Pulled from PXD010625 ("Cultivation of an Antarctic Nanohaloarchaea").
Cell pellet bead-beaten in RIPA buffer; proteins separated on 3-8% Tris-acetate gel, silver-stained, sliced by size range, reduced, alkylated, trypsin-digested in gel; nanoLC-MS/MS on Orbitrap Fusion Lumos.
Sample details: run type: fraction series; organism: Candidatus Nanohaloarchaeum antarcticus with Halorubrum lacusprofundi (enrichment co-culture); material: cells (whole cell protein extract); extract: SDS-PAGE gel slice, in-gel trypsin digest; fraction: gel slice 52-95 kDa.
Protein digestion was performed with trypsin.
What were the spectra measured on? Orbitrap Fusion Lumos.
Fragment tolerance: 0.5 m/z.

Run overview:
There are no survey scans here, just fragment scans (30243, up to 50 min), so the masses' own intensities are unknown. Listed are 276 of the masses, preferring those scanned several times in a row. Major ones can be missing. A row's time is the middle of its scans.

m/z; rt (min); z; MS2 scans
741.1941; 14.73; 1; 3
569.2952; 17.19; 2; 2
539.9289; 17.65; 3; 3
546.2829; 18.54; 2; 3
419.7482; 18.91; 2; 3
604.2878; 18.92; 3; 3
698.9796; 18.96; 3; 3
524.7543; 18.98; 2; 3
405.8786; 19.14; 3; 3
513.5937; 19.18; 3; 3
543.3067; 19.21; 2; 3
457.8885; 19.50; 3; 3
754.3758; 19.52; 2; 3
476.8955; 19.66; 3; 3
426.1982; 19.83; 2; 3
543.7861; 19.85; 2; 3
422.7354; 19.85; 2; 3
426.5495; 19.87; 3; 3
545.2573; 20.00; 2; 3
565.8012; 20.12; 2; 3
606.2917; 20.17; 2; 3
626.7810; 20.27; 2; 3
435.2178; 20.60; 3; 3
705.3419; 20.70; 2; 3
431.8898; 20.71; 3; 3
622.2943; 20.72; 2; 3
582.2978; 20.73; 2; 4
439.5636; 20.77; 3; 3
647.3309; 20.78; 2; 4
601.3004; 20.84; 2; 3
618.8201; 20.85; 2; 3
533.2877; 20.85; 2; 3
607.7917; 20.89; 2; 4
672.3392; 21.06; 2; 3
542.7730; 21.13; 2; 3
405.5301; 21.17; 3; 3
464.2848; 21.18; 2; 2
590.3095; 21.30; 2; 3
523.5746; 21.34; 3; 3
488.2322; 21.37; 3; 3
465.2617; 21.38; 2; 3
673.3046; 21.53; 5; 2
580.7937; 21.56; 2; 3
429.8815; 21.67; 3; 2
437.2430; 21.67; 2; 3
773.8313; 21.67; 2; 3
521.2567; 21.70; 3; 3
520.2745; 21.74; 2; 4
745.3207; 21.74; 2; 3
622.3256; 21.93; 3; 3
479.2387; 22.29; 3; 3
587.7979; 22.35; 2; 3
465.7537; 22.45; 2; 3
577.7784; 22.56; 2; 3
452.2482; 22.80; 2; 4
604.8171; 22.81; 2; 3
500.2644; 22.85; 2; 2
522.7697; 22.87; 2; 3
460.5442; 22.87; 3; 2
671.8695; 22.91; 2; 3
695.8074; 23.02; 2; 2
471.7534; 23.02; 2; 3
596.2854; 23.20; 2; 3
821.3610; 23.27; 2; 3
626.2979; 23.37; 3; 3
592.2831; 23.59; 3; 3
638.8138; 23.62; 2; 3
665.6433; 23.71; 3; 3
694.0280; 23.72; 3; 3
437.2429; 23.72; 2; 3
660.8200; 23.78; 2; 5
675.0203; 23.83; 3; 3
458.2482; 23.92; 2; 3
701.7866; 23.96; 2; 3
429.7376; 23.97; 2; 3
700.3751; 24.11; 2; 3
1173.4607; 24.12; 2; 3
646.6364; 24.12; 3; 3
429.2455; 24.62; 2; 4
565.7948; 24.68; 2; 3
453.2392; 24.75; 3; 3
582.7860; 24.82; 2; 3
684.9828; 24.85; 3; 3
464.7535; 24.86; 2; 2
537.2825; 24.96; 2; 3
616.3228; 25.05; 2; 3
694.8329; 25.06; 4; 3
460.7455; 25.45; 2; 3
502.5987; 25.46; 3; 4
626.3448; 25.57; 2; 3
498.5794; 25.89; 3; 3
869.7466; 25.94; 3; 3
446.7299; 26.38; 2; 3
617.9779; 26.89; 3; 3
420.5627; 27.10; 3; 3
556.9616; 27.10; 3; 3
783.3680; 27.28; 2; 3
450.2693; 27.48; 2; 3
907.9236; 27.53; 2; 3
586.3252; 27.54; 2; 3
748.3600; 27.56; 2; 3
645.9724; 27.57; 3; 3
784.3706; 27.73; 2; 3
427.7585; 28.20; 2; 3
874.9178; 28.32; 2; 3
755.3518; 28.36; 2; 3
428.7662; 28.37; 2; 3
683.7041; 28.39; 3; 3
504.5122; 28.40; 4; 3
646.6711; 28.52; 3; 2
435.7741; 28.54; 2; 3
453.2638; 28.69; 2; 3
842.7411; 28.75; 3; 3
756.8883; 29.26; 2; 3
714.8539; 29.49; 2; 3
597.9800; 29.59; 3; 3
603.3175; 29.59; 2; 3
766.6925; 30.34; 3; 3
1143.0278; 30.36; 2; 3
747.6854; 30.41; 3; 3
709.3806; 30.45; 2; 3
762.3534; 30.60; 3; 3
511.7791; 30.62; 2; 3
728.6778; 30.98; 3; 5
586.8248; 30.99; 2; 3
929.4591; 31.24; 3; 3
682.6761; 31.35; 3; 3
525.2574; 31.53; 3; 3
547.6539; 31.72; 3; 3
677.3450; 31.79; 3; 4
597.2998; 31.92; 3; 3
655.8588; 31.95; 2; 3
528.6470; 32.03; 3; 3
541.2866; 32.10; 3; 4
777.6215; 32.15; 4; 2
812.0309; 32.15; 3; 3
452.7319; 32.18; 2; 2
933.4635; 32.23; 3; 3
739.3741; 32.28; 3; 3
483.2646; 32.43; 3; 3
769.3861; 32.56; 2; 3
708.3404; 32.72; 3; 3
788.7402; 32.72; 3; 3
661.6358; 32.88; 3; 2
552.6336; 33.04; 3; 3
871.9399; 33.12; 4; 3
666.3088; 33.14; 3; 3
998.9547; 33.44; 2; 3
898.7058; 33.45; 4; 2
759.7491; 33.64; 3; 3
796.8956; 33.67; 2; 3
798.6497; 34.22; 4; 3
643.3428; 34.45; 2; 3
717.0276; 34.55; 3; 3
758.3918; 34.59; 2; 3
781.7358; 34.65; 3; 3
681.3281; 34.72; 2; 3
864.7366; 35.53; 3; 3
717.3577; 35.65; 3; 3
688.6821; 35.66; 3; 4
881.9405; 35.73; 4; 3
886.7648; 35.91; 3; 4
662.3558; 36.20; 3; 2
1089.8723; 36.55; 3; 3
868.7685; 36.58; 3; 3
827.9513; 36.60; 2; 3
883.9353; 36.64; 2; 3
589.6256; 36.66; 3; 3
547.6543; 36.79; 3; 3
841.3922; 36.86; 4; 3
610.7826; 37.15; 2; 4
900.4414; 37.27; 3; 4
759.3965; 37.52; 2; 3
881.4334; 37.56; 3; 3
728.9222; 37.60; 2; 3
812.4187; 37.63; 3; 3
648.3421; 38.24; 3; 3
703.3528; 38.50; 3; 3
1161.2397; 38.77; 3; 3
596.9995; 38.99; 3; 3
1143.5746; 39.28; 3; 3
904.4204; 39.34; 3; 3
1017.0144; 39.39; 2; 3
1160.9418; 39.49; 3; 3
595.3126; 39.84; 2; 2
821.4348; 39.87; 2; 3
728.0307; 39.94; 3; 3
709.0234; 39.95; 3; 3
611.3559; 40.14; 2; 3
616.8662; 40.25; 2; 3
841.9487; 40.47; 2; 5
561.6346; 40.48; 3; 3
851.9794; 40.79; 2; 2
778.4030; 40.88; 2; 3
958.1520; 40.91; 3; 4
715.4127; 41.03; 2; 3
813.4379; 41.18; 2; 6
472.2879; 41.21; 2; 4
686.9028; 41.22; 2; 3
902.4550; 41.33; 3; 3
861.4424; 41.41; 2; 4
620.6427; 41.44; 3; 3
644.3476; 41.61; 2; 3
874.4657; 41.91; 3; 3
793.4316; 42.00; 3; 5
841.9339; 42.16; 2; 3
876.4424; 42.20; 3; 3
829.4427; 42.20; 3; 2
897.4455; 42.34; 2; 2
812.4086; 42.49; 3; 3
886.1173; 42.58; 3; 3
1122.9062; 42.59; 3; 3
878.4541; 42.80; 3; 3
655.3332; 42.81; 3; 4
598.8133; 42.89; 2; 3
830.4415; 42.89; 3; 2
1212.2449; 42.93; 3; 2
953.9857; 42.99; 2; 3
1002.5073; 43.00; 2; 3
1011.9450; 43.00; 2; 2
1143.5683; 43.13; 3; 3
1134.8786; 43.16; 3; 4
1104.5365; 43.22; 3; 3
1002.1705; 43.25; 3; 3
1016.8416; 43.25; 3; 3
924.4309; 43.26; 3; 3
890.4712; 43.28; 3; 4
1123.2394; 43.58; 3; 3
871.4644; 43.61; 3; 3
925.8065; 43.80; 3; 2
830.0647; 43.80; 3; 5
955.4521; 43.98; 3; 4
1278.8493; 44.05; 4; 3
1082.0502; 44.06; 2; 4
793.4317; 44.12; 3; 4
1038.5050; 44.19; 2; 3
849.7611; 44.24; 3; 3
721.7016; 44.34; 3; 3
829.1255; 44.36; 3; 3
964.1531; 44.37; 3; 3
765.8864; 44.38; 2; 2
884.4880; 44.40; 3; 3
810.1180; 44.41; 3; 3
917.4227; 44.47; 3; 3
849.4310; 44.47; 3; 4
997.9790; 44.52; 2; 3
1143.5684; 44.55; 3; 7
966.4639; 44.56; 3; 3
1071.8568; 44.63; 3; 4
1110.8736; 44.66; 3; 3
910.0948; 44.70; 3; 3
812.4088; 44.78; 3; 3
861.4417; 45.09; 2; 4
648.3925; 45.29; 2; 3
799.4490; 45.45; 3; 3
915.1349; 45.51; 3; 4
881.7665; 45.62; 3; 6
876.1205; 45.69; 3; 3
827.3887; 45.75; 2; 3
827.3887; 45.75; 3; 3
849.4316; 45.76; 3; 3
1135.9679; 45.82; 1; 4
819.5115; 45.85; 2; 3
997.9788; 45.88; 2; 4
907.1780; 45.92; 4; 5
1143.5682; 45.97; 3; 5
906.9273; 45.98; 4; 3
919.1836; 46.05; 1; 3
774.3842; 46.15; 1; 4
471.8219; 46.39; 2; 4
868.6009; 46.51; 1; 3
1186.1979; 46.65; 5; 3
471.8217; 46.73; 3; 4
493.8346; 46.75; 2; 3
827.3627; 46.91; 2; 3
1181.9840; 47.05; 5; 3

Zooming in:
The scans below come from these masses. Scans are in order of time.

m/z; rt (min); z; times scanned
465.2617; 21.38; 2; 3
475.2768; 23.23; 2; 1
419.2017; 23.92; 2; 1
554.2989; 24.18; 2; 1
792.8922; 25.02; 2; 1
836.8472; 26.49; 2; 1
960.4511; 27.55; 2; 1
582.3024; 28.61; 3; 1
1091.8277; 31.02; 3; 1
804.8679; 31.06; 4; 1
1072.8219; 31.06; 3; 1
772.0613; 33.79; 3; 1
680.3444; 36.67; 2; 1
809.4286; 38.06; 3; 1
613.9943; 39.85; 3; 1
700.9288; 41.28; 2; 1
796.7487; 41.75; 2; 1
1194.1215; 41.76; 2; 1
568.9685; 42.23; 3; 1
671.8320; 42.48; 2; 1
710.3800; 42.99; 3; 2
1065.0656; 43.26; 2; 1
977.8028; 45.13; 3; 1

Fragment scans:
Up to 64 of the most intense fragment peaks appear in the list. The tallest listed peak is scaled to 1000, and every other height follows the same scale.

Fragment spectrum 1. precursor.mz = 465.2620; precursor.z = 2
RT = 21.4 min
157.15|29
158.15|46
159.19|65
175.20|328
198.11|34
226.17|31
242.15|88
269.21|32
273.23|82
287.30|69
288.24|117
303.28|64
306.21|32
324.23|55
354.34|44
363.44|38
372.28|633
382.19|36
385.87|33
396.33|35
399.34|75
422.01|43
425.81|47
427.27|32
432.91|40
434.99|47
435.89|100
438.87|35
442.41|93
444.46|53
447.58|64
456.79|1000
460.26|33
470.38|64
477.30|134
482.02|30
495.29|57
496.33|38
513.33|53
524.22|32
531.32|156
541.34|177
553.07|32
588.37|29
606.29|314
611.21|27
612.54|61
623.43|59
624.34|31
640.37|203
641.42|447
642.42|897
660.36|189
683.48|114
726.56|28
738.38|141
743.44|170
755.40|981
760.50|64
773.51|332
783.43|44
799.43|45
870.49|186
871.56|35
Call: RLEAAVDR
Chance of being right: 99%
Assignments: {"175.20": "y1", "460.26": "y4", "531.32": "y5", "660.36": "y6", "773.51": "y7", "399.34": "b3", "470.38": "b4", "541.34": "b5", "640.37": "b6", "755.40": "b7", "157.15": "y1-H2O", "158.15": "y1-NH3", "273.23": "y2-NH3", "382.19": "b3-NH3", "524.22": "b5-NH3", "623.43": "b6-NH3", "738.38": "b7-NH3", "242.15": "a2", "624.34": "b6-NH3 isotope"}

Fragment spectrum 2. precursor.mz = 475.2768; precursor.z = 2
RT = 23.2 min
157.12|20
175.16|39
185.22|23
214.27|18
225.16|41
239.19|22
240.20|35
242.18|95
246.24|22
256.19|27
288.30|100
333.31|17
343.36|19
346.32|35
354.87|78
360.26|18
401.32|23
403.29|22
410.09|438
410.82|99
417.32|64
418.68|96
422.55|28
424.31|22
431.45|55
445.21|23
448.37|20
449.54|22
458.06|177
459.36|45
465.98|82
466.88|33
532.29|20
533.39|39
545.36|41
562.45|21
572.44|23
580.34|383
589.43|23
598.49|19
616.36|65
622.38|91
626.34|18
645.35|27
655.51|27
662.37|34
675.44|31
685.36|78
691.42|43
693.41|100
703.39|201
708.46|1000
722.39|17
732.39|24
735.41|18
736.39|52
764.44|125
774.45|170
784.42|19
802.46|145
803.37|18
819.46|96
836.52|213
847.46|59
Call: IQKYELR
Chance of being right: 99%
Assignments: {"175.16": "y1", "288.30": "y2", "417.32": "y3", "580.34": "y4", "708.46": "y5", "836.52": "y6", "418.68": "y6^2+", "242.18": "b2", "533.39": "b4", "662.37": "b5", "157.12": "y1-H2O", "691.42": "y5-NH3", "819.46": "y6-NH3", "225.16": "b2-NH3", "645.35": "b5-NH3"}

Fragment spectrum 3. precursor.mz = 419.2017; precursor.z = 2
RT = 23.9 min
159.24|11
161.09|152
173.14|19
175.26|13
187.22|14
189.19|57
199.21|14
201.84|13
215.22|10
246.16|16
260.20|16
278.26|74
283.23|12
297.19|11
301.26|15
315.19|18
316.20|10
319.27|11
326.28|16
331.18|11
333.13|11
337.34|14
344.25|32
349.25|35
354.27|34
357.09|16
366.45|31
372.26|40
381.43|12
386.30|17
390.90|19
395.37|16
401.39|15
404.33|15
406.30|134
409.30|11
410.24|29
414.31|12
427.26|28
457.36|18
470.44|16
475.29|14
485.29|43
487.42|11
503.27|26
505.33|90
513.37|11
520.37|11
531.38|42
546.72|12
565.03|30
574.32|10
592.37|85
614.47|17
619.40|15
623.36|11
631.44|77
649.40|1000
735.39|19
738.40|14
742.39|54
Call: GMGSVGAMK
Chance of being right: 99%
Assignments: {"278.26": "y2", "349.25": "y3", "406.30": "y4", "505.33": "y5", "592.37": "y6", "649.40": "y7", "189.19": "b2", "631.44": "y7-H2O", "161.09": "a2", "410.24": "prec-H2O^2+"}

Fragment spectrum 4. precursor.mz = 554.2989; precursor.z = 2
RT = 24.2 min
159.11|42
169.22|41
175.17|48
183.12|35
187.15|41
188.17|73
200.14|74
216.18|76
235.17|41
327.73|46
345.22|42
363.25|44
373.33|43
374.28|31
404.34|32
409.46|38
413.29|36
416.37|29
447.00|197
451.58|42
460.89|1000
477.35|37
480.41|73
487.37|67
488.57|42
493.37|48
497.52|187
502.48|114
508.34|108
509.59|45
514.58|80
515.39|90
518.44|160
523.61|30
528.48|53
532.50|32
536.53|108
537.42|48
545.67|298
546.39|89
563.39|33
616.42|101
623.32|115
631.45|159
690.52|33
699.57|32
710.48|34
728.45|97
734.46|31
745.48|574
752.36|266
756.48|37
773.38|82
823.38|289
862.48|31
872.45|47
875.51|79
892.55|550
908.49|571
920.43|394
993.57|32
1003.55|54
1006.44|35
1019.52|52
Call: NTFNLNTKR
Chance of being right: 99%
Assignments: {"175.17": "y1", "404.34": "y3", "518.44": "y4", "631.45": "y5", "745.48": "y6", "373.33": "y6^2+", "892.55": "y7", "447.00": "y7^2+", "993.57": "y8", "497.52": "y8^2+", "216.18": "b2", "363.25": "b3", "477.35": "b4", "728.45": "y6-NH3", "875.51": "y7-NH3", "345.22": "b3-H2O", "188.17": "a2", "545.67": "prec-H2O^2+"}

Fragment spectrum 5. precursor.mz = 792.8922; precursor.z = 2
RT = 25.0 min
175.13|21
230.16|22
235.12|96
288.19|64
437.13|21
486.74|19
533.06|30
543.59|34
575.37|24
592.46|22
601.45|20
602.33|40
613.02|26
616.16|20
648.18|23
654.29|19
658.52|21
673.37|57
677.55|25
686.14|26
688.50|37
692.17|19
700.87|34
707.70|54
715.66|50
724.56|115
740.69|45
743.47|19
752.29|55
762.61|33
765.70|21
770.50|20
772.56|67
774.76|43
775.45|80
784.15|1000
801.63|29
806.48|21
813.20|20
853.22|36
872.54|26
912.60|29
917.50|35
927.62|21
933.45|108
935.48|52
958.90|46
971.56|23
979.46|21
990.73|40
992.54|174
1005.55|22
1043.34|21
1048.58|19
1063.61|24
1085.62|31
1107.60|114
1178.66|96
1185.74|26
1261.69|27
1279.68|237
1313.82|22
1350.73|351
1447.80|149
Call: HPATADGYVAGAAVER
Chance of being right: 99%
Assignments: {"175.13": "y1", "602.33": "y6", "673.37": "y7", "772.56": "y8", "935.48": "y9", "992.54": "y10", "1107.60": "y11", "1178.66": "y12", "1279.68": "y13", "1350.73": "y14", "1447.80": "y15", "724.56": "y15^2+", "235.12": "b2", "912.60": "b9", "917.50": "y9-H2O", "1261.69": "y13-H2O", "288.19": "b3-H2O", "575.37": "b6-H2O", "784.15": "prec-H2O^2+"}

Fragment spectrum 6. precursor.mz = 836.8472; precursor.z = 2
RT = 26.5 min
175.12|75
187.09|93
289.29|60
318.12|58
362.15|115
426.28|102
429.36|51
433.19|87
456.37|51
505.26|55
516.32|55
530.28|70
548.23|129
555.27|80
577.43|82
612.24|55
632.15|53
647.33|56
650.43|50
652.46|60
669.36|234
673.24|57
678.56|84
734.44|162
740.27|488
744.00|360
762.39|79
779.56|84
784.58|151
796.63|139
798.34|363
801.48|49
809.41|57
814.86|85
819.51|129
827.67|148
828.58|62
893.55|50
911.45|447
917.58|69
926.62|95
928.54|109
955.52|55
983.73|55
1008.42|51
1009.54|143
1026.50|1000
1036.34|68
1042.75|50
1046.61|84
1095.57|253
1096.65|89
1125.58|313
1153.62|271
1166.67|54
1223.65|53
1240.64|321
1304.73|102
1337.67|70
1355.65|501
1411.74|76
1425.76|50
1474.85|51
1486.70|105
Call: no peptide assigned

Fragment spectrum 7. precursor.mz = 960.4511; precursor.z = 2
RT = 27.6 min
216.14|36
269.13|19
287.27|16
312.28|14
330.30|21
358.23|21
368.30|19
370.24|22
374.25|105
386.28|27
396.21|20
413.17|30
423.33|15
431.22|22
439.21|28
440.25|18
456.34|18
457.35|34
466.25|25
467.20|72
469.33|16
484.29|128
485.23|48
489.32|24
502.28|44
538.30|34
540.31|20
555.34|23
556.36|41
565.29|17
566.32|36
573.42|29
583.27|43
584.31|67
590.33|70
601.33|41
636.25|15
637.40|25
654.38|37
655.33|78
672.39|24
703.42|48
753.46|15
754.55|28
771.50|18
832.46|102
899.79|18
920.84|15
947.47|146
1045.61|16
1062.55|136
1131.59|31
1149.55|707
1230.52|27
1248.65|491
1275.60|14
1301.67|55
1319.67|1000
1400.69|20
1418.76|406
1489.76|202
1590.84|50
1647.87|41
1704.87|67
Call: NTGGTAVAVSDDEITDAQR
Chance of being right: 99%
Assignments: {"374.25": "y3", "489.32": "y4", "590.33": "y5", "703.42": "y6", "832.46": "y7", "947.47": "y8", "1062.55": "y9", "1149.55": "y10", "1248.65": "y11", "1319.67": "y12", "1418.76": "y13", "1489.76": "y14", "1590.84": "y15", "1647.87": "y16", "1704.87": "y17", "216.14": "b2", "330.30": "b4", "431.22": "b5", "502.28": "b6", "601.33": "b7", "672.39": "b8", "771.50": "b9", "1131.59": "y10-H2O", "566.32": "y10-H2O^2+", "1230.52": "y11-H2O", "1301.67": "y12-H2O", "1400.69": "y13-H2O", "413.17": "b5-H2O", "484.29": "b6-H2O", "583.27": "b7-H2O", "584.31": "b7-NH3", "654.38": "b8-H2O", "655.33": "b8-NH3", "753.46": "b9-H2O", "754.55": "b9-NH3"}

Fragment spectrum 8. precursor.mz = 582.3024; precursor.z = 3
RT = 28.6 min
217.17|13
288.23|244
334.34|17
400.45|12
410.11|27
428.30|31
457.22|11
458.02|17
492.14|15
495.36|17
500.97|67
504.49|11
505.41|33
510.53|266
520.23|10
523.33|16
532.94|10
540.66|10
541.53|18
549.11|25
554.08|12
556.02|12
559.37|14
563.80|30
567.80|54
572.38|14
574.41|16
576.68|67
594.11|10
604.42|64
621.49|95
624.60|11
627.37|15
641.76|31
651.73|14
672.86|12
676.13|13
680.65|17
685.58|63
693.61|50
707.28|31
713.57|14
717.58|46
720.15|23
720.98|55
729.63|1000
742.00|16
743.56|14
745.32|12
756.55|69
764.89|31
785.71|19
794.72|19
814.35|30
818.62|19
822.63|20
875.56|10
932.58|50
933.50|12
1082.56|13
Call: TDAASLADRVREGDLR
Chance of being right: 99%
Assignments: {"288.23": "y2", "764.89": "y14^2+", "510.53": "y14^3+", "822.63": "y15^2+", "729.63": "y13^2+ or b14^2+"}

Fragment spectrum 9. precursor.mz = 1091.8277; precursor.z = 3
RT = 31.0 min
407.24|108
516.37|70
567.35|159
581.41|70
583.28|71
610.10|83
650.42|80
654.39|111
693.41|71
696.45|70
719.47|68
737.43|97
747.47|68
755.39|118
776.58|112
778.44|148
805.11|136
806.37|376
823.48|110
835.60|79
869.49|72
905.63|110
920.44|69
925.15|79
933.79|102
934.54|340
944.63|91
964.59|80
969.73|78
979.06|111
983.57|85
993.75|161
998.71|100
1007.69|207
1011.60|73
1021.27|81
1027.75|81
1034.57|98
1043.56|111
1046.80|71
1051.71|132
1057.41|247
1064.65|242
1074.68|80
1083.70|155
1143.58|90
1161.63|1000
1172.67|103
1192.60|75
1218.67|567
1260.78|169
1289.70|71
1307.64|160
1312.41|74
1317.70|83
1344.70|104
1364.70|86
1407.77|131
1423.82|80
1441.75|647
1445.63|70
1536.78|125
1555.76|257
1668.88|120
Call: SGGGDRYLKEEDE[Carbamidomethyl]DEEFVPEGVEAATPYK
Chance of being right: 45%
Other possibilities: SGGGDRYLKEEDED[Carbamidomethyl]EEFVPEGVEAATPYK (prob. 20%); SGGGDRYLKEEDEDE[Carbamidomethyl]EFVPEGVEAATPYK (prob. 10%); SGGGDRYLKEED[Carbamidomethyl]EDEEFVPEGVEAATPYK (prob. 5%)
Assignments for the leading candidate: {"407.24": "y3", "650.42": "y6", "1064.65": "y10", "1161.63": "y11", "581.41": "y11^2+", "1260.78": "y12", "1407.77": "y13", "823.48": "y21^3+", "693.41": "b7", "806.37": "b8", "934.54": "b9", "1192.60": "b11", "1307.64": "b12", "654.39": "b12^2+", "747.47": "b13^2+", "805.11": "b14^2+", "869.49": "b15^2+", "933.79": "b16^2+", "1007.69": "b17^2+", "737.43": "b19^3+", "1143.58": "y11-H2O", "1441.75": "y24-H2O^2+", "1289.70": "b12-H2O", "925.15": "b16-H2O^2+", "998.71": "b17-H2O^2+", "778.44": "a8", "1536.78": "y14 or y26^2+"}

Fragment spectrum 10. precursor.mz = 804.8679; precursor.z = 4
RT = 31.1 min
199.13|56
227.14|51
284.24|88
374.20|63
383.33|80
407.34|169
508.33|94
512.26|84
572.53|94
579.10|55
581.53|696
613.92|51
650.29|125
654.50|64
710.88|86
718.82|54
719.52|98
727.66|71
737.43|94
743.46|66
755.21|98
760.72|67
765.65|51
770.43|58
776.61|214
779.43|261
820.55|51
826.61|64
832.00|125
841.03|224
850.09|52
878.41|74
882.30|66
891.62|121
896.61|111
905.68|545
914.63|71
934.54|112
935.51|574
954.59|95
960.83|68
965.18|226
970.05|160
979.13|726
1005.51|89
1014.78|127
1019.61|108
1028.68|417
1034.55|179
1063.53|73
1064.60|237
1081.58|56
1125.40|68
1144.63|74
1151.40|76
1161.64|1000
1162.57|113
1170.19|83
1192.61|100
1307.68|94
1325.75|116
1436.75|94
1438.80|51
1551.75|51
Call: SGGGDRYLKEEDEDEEFVPEGVEAATPYK
Chance of being right: 99%
Assignments: {"407.34": "y3", "508.33": "y4", "650.29": "y6", "779.43": "y7", "878.41": "y8", "935.51": "y9", "1064.60": "y10", "1161.64": "y11", "581.53": "y11^2+", "374.20": "b5", "934.54": "b9", "1063.53": "b10", "1192.61": "b11", "1307.68": "b12", "654.50": "b12^2+", "1436.75": "b13", "718.82": "b13^2+", "1551.75": "b14", "776.61": "b14^2+", "841.03": "b15^2+", "905.68": "b16^2+", "979.13": "b17^2+", "1028.68": "b18^2+", "1170.19": "b21^2+", "1144.63": "y11-NH3", "512.26": "b6-H2O", "832.00": "b15-H2O^2+", "1019.61": "b18-H2O^2+", "896.61": "b16-H2O^2+ or y23^3+", "970.05": "b17-H2O^2+ or b27^3+", "1162.57": "y11 isotope"}

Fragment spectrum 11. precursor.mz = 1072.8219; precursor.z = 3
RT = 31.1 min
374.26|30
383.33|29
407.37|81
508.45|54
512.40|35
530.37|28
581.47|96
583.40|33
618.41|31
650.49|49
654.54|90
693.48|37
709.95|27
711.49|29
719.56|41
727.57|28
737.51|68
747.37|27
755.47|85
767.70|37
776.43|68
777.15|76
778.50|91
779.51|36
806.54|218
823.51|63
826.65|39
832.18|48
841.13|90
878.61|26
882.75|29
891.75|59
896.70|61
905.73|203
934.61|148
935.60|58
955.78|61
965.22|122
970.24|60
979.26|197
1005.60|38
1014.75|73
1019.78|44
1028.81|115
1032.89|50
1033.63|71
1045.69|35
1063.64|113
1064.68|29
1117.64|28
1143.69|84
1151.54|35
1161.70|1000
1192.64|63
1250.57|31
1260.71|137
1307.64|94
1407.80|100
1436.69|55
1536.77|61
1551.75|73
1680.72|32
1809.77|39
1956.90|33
Same neutral mass as scan 10, in a different charge state and at about the same time. The peaks in common include that scan's b17^2+, b18^2+, y3, y4, y6, y8, y11 and y11^2+.
Call: SGGGDRYLKEEDEDEEFVPEGVEAATPYK
Chance of being right: 99%
Assignments: {"407.37": "y3", "508.45": "y4", "650.49": "y6", "878.61": "y8", "1161.70": "y11", "581.47": "y11^2+", "1260.71": "y12", "1407.80": "y13", "955.78": "y17^2+", "374.26": "b5", "530.37": "b6", "693.48": "b7", "806.54": "b8", "934.61": "b9", "1063.64": "b10", "1192.64": "b11", "1307.64": "b12", "654.54": "b12^2+", "1436.69": "b13", "1551.75": "b14", "776.43": "b14^2+", "1680.72": "b15", "841.13": "b15^2+", "1809.77": "b16", "905.73": "b16^2+", "1956.90": "b17", "979.26": "b17^2+", "1028.81": "b18^2+", "1143.69": "y11-H2O", "512.40": "b6-H2O", "1045.69": "b10-H2O", "778.50": "a8"}

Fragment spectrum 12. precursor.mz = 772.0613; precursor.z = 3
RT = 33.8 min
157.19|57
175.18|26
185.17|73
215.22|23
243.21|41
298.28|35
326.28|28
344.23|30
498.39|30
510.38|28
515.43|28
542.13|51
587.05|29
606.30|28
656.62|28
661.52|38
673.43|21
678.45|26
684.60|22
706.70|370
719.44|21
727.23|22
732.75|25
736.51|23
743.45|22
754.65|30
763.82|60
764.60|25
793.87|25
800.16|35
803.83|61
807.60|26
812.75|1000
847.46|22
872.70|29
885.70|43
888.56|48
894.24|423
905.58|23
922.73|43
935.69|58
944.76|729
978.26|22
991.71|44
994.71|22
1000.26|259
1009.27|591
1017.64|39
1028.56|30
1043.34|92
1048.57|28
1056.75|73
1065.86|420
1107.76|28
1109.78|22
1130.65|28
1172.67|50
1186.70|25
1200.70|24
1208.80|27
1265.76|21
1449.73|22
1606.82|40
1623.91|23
Call: ALLETYPDTYEIQVYPSRR
Chance of being right: 99%
Assignments: {"175.18": "y1", "515.43": "y4", "678.45": "y5", "905.58": "y7", "706.70": "y11^2+", "763.82": "y12^2+", "1623.91": "y13", "812.75": "y13^2+", "894.24": "y14^2+", "944.76": "y15^2+", "1009.27": "y16^2+", "1065.86": "y17^2+", "185.17": "b2", "298.28": "b3", "888.56": "y7-NH3", "1606.82": "y13-NH3", "1000.26": "y16-H2O^2+"}

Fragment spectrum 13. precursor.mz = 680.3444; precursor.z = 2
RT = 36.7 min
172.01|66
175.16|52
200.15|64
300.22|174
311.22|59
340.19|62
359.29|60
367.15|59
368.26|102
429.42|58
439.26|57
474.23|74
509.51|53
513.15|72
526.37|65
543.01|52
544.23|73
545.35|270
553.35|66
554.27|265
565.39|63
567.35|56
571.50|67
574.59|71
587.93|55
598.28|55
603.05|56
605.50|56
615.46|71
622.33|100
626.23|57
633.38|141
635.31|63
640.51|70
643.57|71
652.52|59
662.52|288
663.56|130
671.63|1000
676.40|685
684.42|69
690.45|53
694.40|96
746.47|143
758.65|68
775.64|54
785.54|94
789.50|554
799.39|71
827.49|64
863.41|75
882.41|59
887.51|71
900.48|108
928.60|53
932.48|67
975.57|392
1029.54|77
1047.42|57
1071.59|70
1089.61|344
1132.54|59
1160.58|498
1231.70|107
Call: QAANWIMGELAR
Chance of being right: 99%
Assignments: {"175.16": "y1", "359.29": "y3", "545.35": "y5", "676.40": "y6", "789.50": "y7", "975.57": "y8", "1089.61": "y9", "1160.58": "y10", "1231.70": "y11", "200.15": "b2", "684.42": "b6", "1071.59": "y9-H2O", "367.15": "b4-H2O", "368.26": "b4-NH3", "553.35": "b5-H2O", "554.27": "b5-NH3", "671.63": "prec-H2O^2+"}

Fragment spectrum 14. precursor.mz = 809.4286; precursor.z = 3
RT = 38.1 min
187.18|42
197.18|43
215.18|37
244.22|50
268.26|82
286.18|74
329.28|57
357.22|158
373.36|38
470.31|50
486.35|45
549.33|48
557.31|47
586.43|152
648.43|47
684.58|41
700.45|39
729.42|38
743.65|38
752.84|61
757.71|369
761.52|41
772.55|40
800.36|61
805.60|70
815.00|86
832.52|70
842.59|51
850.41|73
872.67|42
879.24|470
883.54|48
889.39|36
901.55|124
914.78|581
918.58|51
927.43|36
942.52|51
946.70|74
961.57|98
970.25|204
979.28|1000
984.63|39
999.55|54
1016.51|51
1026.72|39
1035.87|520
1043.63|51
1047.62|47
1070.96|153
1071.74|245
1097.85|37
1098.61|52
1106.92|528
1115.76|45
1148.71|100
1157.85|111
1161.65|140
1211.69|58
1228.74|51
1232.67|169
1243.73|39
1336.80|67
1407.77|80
Call: ITAAIEAGADWVLVDEADVGRVR
Chance of being right: 99%
Assignments: {"244.22": "y4^2+", "586.43": "y5", "772.55": "y7", "901.55": "y8", "1016.51": "y9", "1115.76": "y10", "1228.74": "y11", "757.71": "y13^2+", "815.00": "y14^2+", "850.41": "y15^2+", "879.24": "y16^2+", "914.78": "y17^2+", "979.28": "y18^2+", "1035.87": "y19^2+", "1070.96": "y20^2+", "1106.92": "y21^2+", "215.18": "b2", "286.18": "b3", "357.22": "b4", "883.54": "y8-H2O", "1211.69": "y11-NH3", "197.18": "b2-H2O", "268.26": "b3-H2O", "961.57": "b19-H2O^2+", "187.18": "a2", "970.25": "y18-H2O^2+ or b19^2+"}

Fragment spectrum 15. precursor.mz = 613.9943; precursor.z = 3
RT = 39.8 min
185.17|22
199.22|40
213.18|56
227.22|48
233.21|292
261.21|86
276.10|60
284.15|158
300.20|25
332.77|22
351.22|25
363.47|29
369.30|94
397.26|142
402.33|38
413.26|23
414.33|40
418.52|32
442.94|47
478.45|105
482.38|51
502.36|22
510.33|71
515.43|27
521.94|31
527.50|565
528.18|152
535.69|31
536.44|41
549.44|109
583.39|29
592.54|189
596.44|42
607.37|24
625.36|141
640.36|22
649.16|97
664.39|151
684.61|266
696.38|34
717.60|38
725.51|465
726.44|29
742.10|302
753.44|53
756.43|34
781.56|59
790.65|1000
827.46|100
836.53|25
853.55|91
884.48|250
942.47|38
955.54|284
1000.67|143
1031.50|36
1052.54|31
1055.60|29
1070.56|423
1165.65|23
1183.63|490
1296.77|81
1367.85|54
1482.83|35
Call: FLPDAILDAGYDFVRK
Chance of being right: 99%
Assignments: {"402.33": "y3", "549.44": "y4", "664.39": "y5", "332.77": "y5^2+", "827.46": "y6", "414.33": "y6^2+", "884.48": "y7", "442.94": "y7^2+", "955.54": "y8", "478.45": "y8^2+", "1070.56": "y9", "1183.63": "y10", "592.54": "y10^2+", "1296.77": "y11", "649.16": "y11^2+", "1367.85": "y12", "684.61": "y12^2+", "1482.83": "y13", "742.10": "y13^2+", "790.65": "y14^2+", "527.50": "y14^3+", "261.21": "b2", "1052.54": "y9-H2O", "1165.65": "y10-H2O", "583.39": "y10-H2O^2+", "781.56": "y14-H2O^2+", "233.21": "a2"}

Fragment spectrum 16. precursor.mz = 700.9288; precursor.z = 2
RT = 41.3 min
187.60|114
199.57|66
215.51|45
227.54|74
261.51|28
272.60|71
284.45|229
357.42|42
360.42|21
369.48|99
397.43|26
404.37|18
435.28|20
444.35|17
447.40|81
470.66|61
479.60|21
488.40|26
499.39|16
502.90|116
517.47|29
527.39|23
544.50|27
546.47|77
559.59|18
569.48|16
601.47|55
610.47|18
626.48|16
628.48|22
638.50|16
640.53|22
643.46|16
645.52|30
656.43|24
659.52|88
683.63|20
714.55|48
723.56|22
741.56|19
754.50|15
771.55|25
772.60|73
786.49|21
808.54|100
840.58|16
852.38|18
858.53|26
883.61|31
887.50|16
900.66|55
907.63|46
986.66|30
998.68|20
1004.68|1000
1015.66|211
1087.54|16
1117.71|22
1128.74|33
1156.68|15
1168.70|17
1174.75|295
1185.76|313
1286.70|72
Call: ILGLPVYQLLGSK
Chance of being right: 99%
Assignments: {"404.37": "y4", "517.47": "y5", "645.52": "y6", "808.54": "y7", "907.63": "y8", "1004.68": "y9", "502.90": "y9^2+", "1117.71": "y10", "1174.75": "y11", "284.45": "b3", "397.43": "b4", "628.48": "y6-NH3", "986.66": "y9-H2O", "369.48": "a4"}

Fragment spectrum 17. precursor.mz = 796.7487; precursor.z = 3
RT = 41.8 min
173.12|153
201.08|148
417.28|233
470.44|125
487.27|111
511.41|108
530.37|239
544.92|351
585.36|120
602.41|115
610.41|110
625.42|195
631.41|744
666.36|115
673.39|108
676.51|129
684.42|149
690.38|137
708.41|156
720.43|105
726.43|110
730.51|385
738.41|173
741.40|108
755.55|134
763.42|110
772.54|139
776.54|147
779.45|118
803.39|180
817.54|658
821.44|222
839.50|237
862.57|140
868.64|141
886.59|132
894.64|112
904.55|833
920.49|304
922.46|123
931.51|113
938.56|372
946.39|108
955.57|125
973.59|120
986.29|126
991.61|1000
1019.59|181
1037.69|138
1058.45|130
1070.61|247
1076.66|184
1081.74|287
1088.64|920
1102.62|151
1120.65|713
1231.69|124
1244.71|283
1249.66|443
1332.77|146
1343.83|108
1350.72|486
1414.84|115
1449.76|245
Call: SLFNYTLVVTEESSSVTILER as its M+1 isotope
Chance of being right: 99%
Assignments: {"417.28": "y3", "530.37": "y4", "631.41": "y5", "730.51": "y6", "817.54": "y7", "904.55": "y8", "991.61": "y9", "1120.65": "y10", "1249.66": "y11", "1350.72": "y12", "1449.76": "y13", "201.08": "b2", "726.43": "b6", "839.50": "b7", "938.56": "b8", "1037.69": "b9", "986.29": "b18^2+", "886.59": "y8-H2O", "973.59": "y9-H2O", "1102.62": "y10-H2O", "1231.69": "y11-H2O", "708.41": "b6-H2O", "821.44": "b7-H2O", "1019.59": "b9-H2O", "173.12": "a2", "920.49": "b8-H2O or b17-H2O^2+"}

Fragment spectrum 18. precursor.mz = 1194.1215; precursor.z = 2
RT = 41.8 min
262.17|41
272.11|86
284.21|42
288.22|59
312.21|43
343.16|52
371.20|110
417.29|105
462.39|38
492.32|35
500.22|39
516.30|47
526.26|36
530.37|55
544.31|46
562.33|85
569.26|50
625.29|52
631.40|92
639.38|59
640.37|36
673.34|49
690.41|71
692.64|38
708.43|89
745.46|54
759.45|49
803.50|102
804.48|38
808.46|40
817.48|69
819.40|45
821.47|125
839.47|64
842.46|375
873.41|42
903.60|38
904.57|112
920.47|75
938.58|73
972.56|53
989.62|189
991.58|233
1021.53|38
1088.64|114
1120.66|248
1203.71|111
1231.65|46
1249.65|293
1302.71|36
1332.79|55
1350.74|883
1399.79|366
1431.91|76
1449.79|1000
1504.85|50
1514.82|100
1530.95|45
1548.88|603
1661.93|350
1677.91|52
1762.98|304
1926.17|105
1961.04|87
Call: SLFNYTLVVTEESSSVTILER
Chance of being right: 99%
Assignments: {"417.29": "y3", "530.37": "y4", "631.40": "y5", "817.48": "y7", "904.57": "y8", "991.58": "y9", "1120.66": "y10", "1249.65": "y11", "1350.74": "y12", "1449.79": "y13", "1548.88": "y14", "1661.93": "y15", "1762.98": "y16", "1926.17": "y17", "462.39": "b4", "839.47": "b7", "938.58": "b8", "1231.65": "y11-H2O", "1332.79": "y12-H2O", "1431.91": "y13-H2O", "1530.95": "y14-H2O", "708.43": "b6-H2O", "821.47": "b7-H2O", "920.47": "b8-H2O"}

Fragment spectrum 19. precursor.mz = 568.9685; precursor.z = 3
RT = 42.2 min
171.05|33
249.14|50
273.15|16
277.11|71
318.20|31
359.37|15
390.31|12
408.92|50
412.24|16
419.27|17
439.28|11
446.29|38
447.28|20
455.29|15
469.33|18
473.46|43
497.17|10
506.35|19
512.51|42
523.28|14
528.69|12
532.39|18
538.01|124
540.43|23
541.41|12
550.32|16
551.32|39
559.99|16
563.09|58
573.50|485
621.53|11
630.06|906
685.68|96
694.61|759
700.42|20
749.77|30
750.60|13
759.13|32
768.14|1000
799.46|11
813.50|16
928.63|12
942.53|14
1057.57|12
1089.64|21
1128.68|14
Call: GLFELAEEVRDLASR
Chance of being right: 99%
Assignments: {"446.29": "y4", "408.92": "y7^2+", "473.46": "y8^2+", "538.01": "y9^2+", "573.50": "y10^2+", "630.06": "y11^2+", "694.61": "y12^2+", "768.14": "y13^2+", "512.51": "y13^3+", "171.05": "b2", "318.20": "b3", "700.42": "y6-NH3", "685.68": "y12-H2O^2+", "759.13": "y13-H2O^2+", "563.09": "prec-H2O^3+"}

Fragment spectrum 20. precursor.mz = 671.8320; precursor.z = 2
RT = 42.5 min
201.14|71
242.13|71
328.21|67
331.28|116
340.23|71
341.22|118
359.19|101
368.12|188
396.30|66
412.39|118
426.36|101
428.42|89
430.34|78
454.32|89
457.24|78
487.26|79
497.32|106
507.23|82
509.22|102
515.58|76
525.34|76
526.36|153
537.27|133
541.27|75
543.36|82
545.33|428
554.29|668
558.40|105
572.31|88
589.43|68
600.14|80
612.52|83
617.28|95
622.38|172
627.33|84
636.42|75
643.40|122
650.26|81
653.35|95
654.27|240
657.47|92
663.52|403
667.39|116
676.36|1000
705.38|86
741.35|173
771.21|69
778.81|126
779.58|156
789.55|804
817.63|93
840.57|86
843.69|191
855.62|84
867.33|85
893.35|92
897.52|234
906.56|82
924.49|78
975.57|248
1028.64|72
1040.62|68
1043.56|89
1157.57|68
Relative to scan 13, the neutral mass is about 17.02 Da lighter. Recurring here: that scan's y3, y5, y6, y7 and y8. Shifted by that mass: that scan's b6 to 667.39.
Call: [Gln->pyro-Glu]-QAANWIMGELAR
Chance of being right: 99%
Assignments: {"359.19": "y3", "545.33": "y5", "676.36": "y6", "789.55": "y7", "975.57": "y8", "368.12": "b4", "554.29": "b5", "667.39": "b6", "341.22": "y3-H2O", "537.27": "b5-NH3", "650.26": "b6-NH3", "340.23": "a4", "526.36": "a5"}

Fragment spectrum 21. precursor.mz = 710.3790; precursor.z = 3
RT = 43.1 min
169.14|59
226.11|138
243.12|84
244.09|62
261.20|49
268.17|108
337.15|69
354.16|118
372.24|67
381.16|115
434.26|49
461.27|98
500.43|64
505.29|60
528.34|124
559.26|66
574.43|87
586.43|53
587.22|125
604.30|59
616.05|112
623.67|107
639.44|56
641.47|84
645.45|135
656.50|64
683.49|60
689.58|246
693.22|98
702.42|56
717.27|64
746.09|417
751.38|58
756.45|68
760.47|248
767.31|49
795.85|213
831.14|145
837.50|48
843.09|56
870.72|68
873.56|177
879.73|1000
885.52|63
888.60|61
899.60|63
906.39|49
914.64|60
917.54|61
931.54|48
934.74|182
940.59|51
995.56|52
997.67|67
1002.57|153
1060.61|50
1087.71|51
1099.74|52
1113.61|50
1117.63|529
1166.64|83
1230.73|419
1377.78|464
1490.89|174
Call: ENQPAVLFIDEIDAIASKR
Chance of being right: 99%
Assignments: {"461.27": "y4", "574.43": "y5", "645.45": "y6", "760.47": "y7", "873.56": "y8", "1002.57": "y9", "1117.63": "y10", "559.26": "y10^2+", "1230.73": "y11", "616.05": "y11^2+", "1377.78": "y12", "689.58": "y12^2+", "1490.89": "y13", "746.09": "y13^2+", "795.85": "y14^2+", "831.14": "y15^2+", "879.73": "y16^2+", "639.44": "b6", "899.60": "b8", "934.74": "y17-H2O^2+", "226.11": "b2-H2O", "354.16": "b3-H2O", "995.56": "b9-NH3", "623.67": "y17-H2O^3+ or y17-NH3^3+"}

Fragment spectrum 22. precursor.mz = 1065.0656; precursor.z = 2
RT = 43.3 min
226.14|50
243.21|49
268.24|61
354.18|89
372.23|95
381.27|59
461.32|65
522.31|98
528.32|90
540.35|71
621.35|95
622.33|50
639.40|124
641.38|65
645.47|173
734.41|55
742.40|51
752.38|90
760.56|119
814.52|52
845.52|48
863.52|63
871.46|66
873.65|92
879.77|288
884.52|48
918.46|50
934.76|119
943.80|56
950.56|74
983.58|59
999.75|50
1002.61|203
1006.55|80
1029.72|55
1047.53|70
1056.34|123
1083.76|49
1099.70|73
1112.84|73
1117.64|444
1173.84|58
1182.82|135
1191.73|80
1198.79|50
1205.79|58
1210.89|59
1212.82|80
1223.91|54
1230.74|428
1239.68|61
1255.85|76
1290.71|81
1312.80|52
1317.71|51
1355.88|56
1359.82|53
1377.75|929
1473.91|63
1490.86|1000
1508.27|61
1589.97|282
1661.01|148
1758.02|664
The same neutral mass as scan 21, in a different charge state and at about the same time. Shared peaks include scan 21's y7, y8, y9, y10, y11, y12, y13 and y16^2+.
Call: ENQPAVLFIDEIDAIASKR
Chance of being right: 99%
Assignments: {"461.32": "y4", "645.47": "y6", "760.56": "y7", "873.65": "y8", "1002.61": "y9", "1117.64": "y10", "1230.74": "y11", "1377.75": "y12", "1490.86": "y13", "1589.97": "y14", "1661.01": "y15", "1758.02": "y16", "879.77": "y16^2+", "943.80": "y17^2+", "372.23": "b3", "540.35": "b5", "639.40": "b6", "752.38": "b7", "742.40": "y7-H2O", "1359.82": "y12-H2O", "1473.91": "y13-NH3", "934.76": "y17-H2O^2+", "226.14": "b2-H2O", "354.18": "b3-H2O", "522.31": "b5-H2O", "621.35": "b6-H2O", "734.41": "b7-H2O", "1239.68": "b11-NH3", "871.46": "a8", "1056.34": "prec-H2O^2+"}

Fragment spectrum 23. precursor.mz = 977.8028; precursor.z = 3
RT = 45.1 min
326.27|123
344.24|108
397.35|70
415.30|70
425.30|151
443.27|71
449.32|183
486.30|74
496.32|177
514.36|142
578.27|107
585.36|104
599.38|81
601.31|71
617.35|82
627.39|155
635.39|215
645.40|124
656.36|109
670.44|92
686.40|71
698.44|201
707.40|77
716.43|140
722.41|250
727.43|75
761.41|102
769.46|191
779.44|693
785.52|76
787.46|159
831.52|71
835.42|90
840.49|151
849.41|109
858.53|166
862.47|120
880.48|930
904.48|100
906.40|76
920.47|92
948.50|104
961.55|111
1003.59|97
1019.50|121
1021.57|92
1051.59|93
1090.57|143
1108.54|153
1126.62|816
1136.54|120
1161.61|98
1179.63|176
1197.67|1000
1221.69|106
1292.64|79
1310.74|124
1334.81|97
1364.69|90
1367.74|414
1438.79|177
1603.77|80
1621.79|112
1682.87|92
Call: ELTVAMAAAYDLDEAGIAFVTGSGESTNK
Chance of being right: 99%
Assignments: {"449.32": "y4", "578.27": "y5", "635.39": "y6", "722.41": "y7", "779.44": "y8", "880.48": "y9", "1126.62": "y11", "1197.67": "y12", "599.38": "y12^2+", "1310.74": "y13", "1367.74": "y14", "1438.79": "y15", "1682.87": "y17", "344.24": "b3", "443.27": "b4", "514.36": "b5", "645.40": "b6", "716.43": "b7", "787.46": "b8", "858.53": "b9", "1021.57": "b10", "1136.54": "b11", "1364.69": "b13", "1621.79": "b16", "617.35": "y6-H2O", "761.41": "y8-H2O", "862.47": "y9-H2O", "961.55": "y10-H2O", "1179.63": "y12-H2O", "1292.64": "y13-H2O", "326.27": "b3-H2O", "425.30": "b4-H2O", "496.32": "b5-H2O", "627.39": "b6-H2O", "698.44": "b7-H2O", "769.46": "b8-H2O", "840.49": "b9-H2O", "1003.59": "b10-H2O", "1603.77": "b16-H2O", "415.30": "a4", "486.30": "a5", "1221.69": "a12"}

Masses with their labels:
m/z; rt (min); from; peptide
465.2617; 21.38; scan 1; RLEAAVDR
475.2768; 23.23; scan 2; IQKYELR
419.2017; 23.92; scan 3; GMGSVGAMK
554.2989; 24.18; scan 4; NTFNLNTKR
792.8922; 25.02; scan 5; HPATADGYVAGAAVER
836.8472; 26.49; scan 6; unassigned
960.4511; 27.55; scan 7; NTGGTAVAVSDDEITDAQR
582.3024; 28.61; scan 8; TDAASLADRVREGDLR
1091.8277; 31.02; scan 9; SGGGDRYLKEEDE[Carbamidomethyl]DEEFVPEGVEAATPYK (only a guess)
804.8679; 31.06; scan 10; SGGGDRYLKEEDEDEEFVPEGVEAATPYK
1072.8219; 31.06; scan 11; SGGGDRYLKEEDEDEEFVPEGVEAATPYK
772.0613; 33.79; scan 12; ALLETYPDTYEIQVYPSRR
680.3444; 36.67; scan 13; QAANWIMGELAR
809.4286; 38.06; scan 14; ITAAIEAGADWVLVDEADVGRVR
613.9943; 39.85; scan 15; FLPDAILDAGYDFVRK
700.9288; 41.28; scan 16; ILGLPVYQLLGSK
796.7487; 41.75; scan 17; SLFNYTLVVTEESSSVTILER as its M+1 isotope
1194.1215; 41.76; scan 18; SLFNYTLVVTEESSSVTILER
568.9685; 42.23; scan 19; GLFELAEEVRDLASR
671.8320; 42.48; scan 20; [Gln->pyro-Glu]-QAANWIMGELAR
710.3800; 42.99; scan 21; ENQPAVLFIDEIDAIASKR
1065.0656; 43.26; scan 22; ENQPAVLFIDEIDAIASKR
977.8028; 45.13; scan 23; ELTVAMAAAYDLDEAGIAFVTGSGESTNK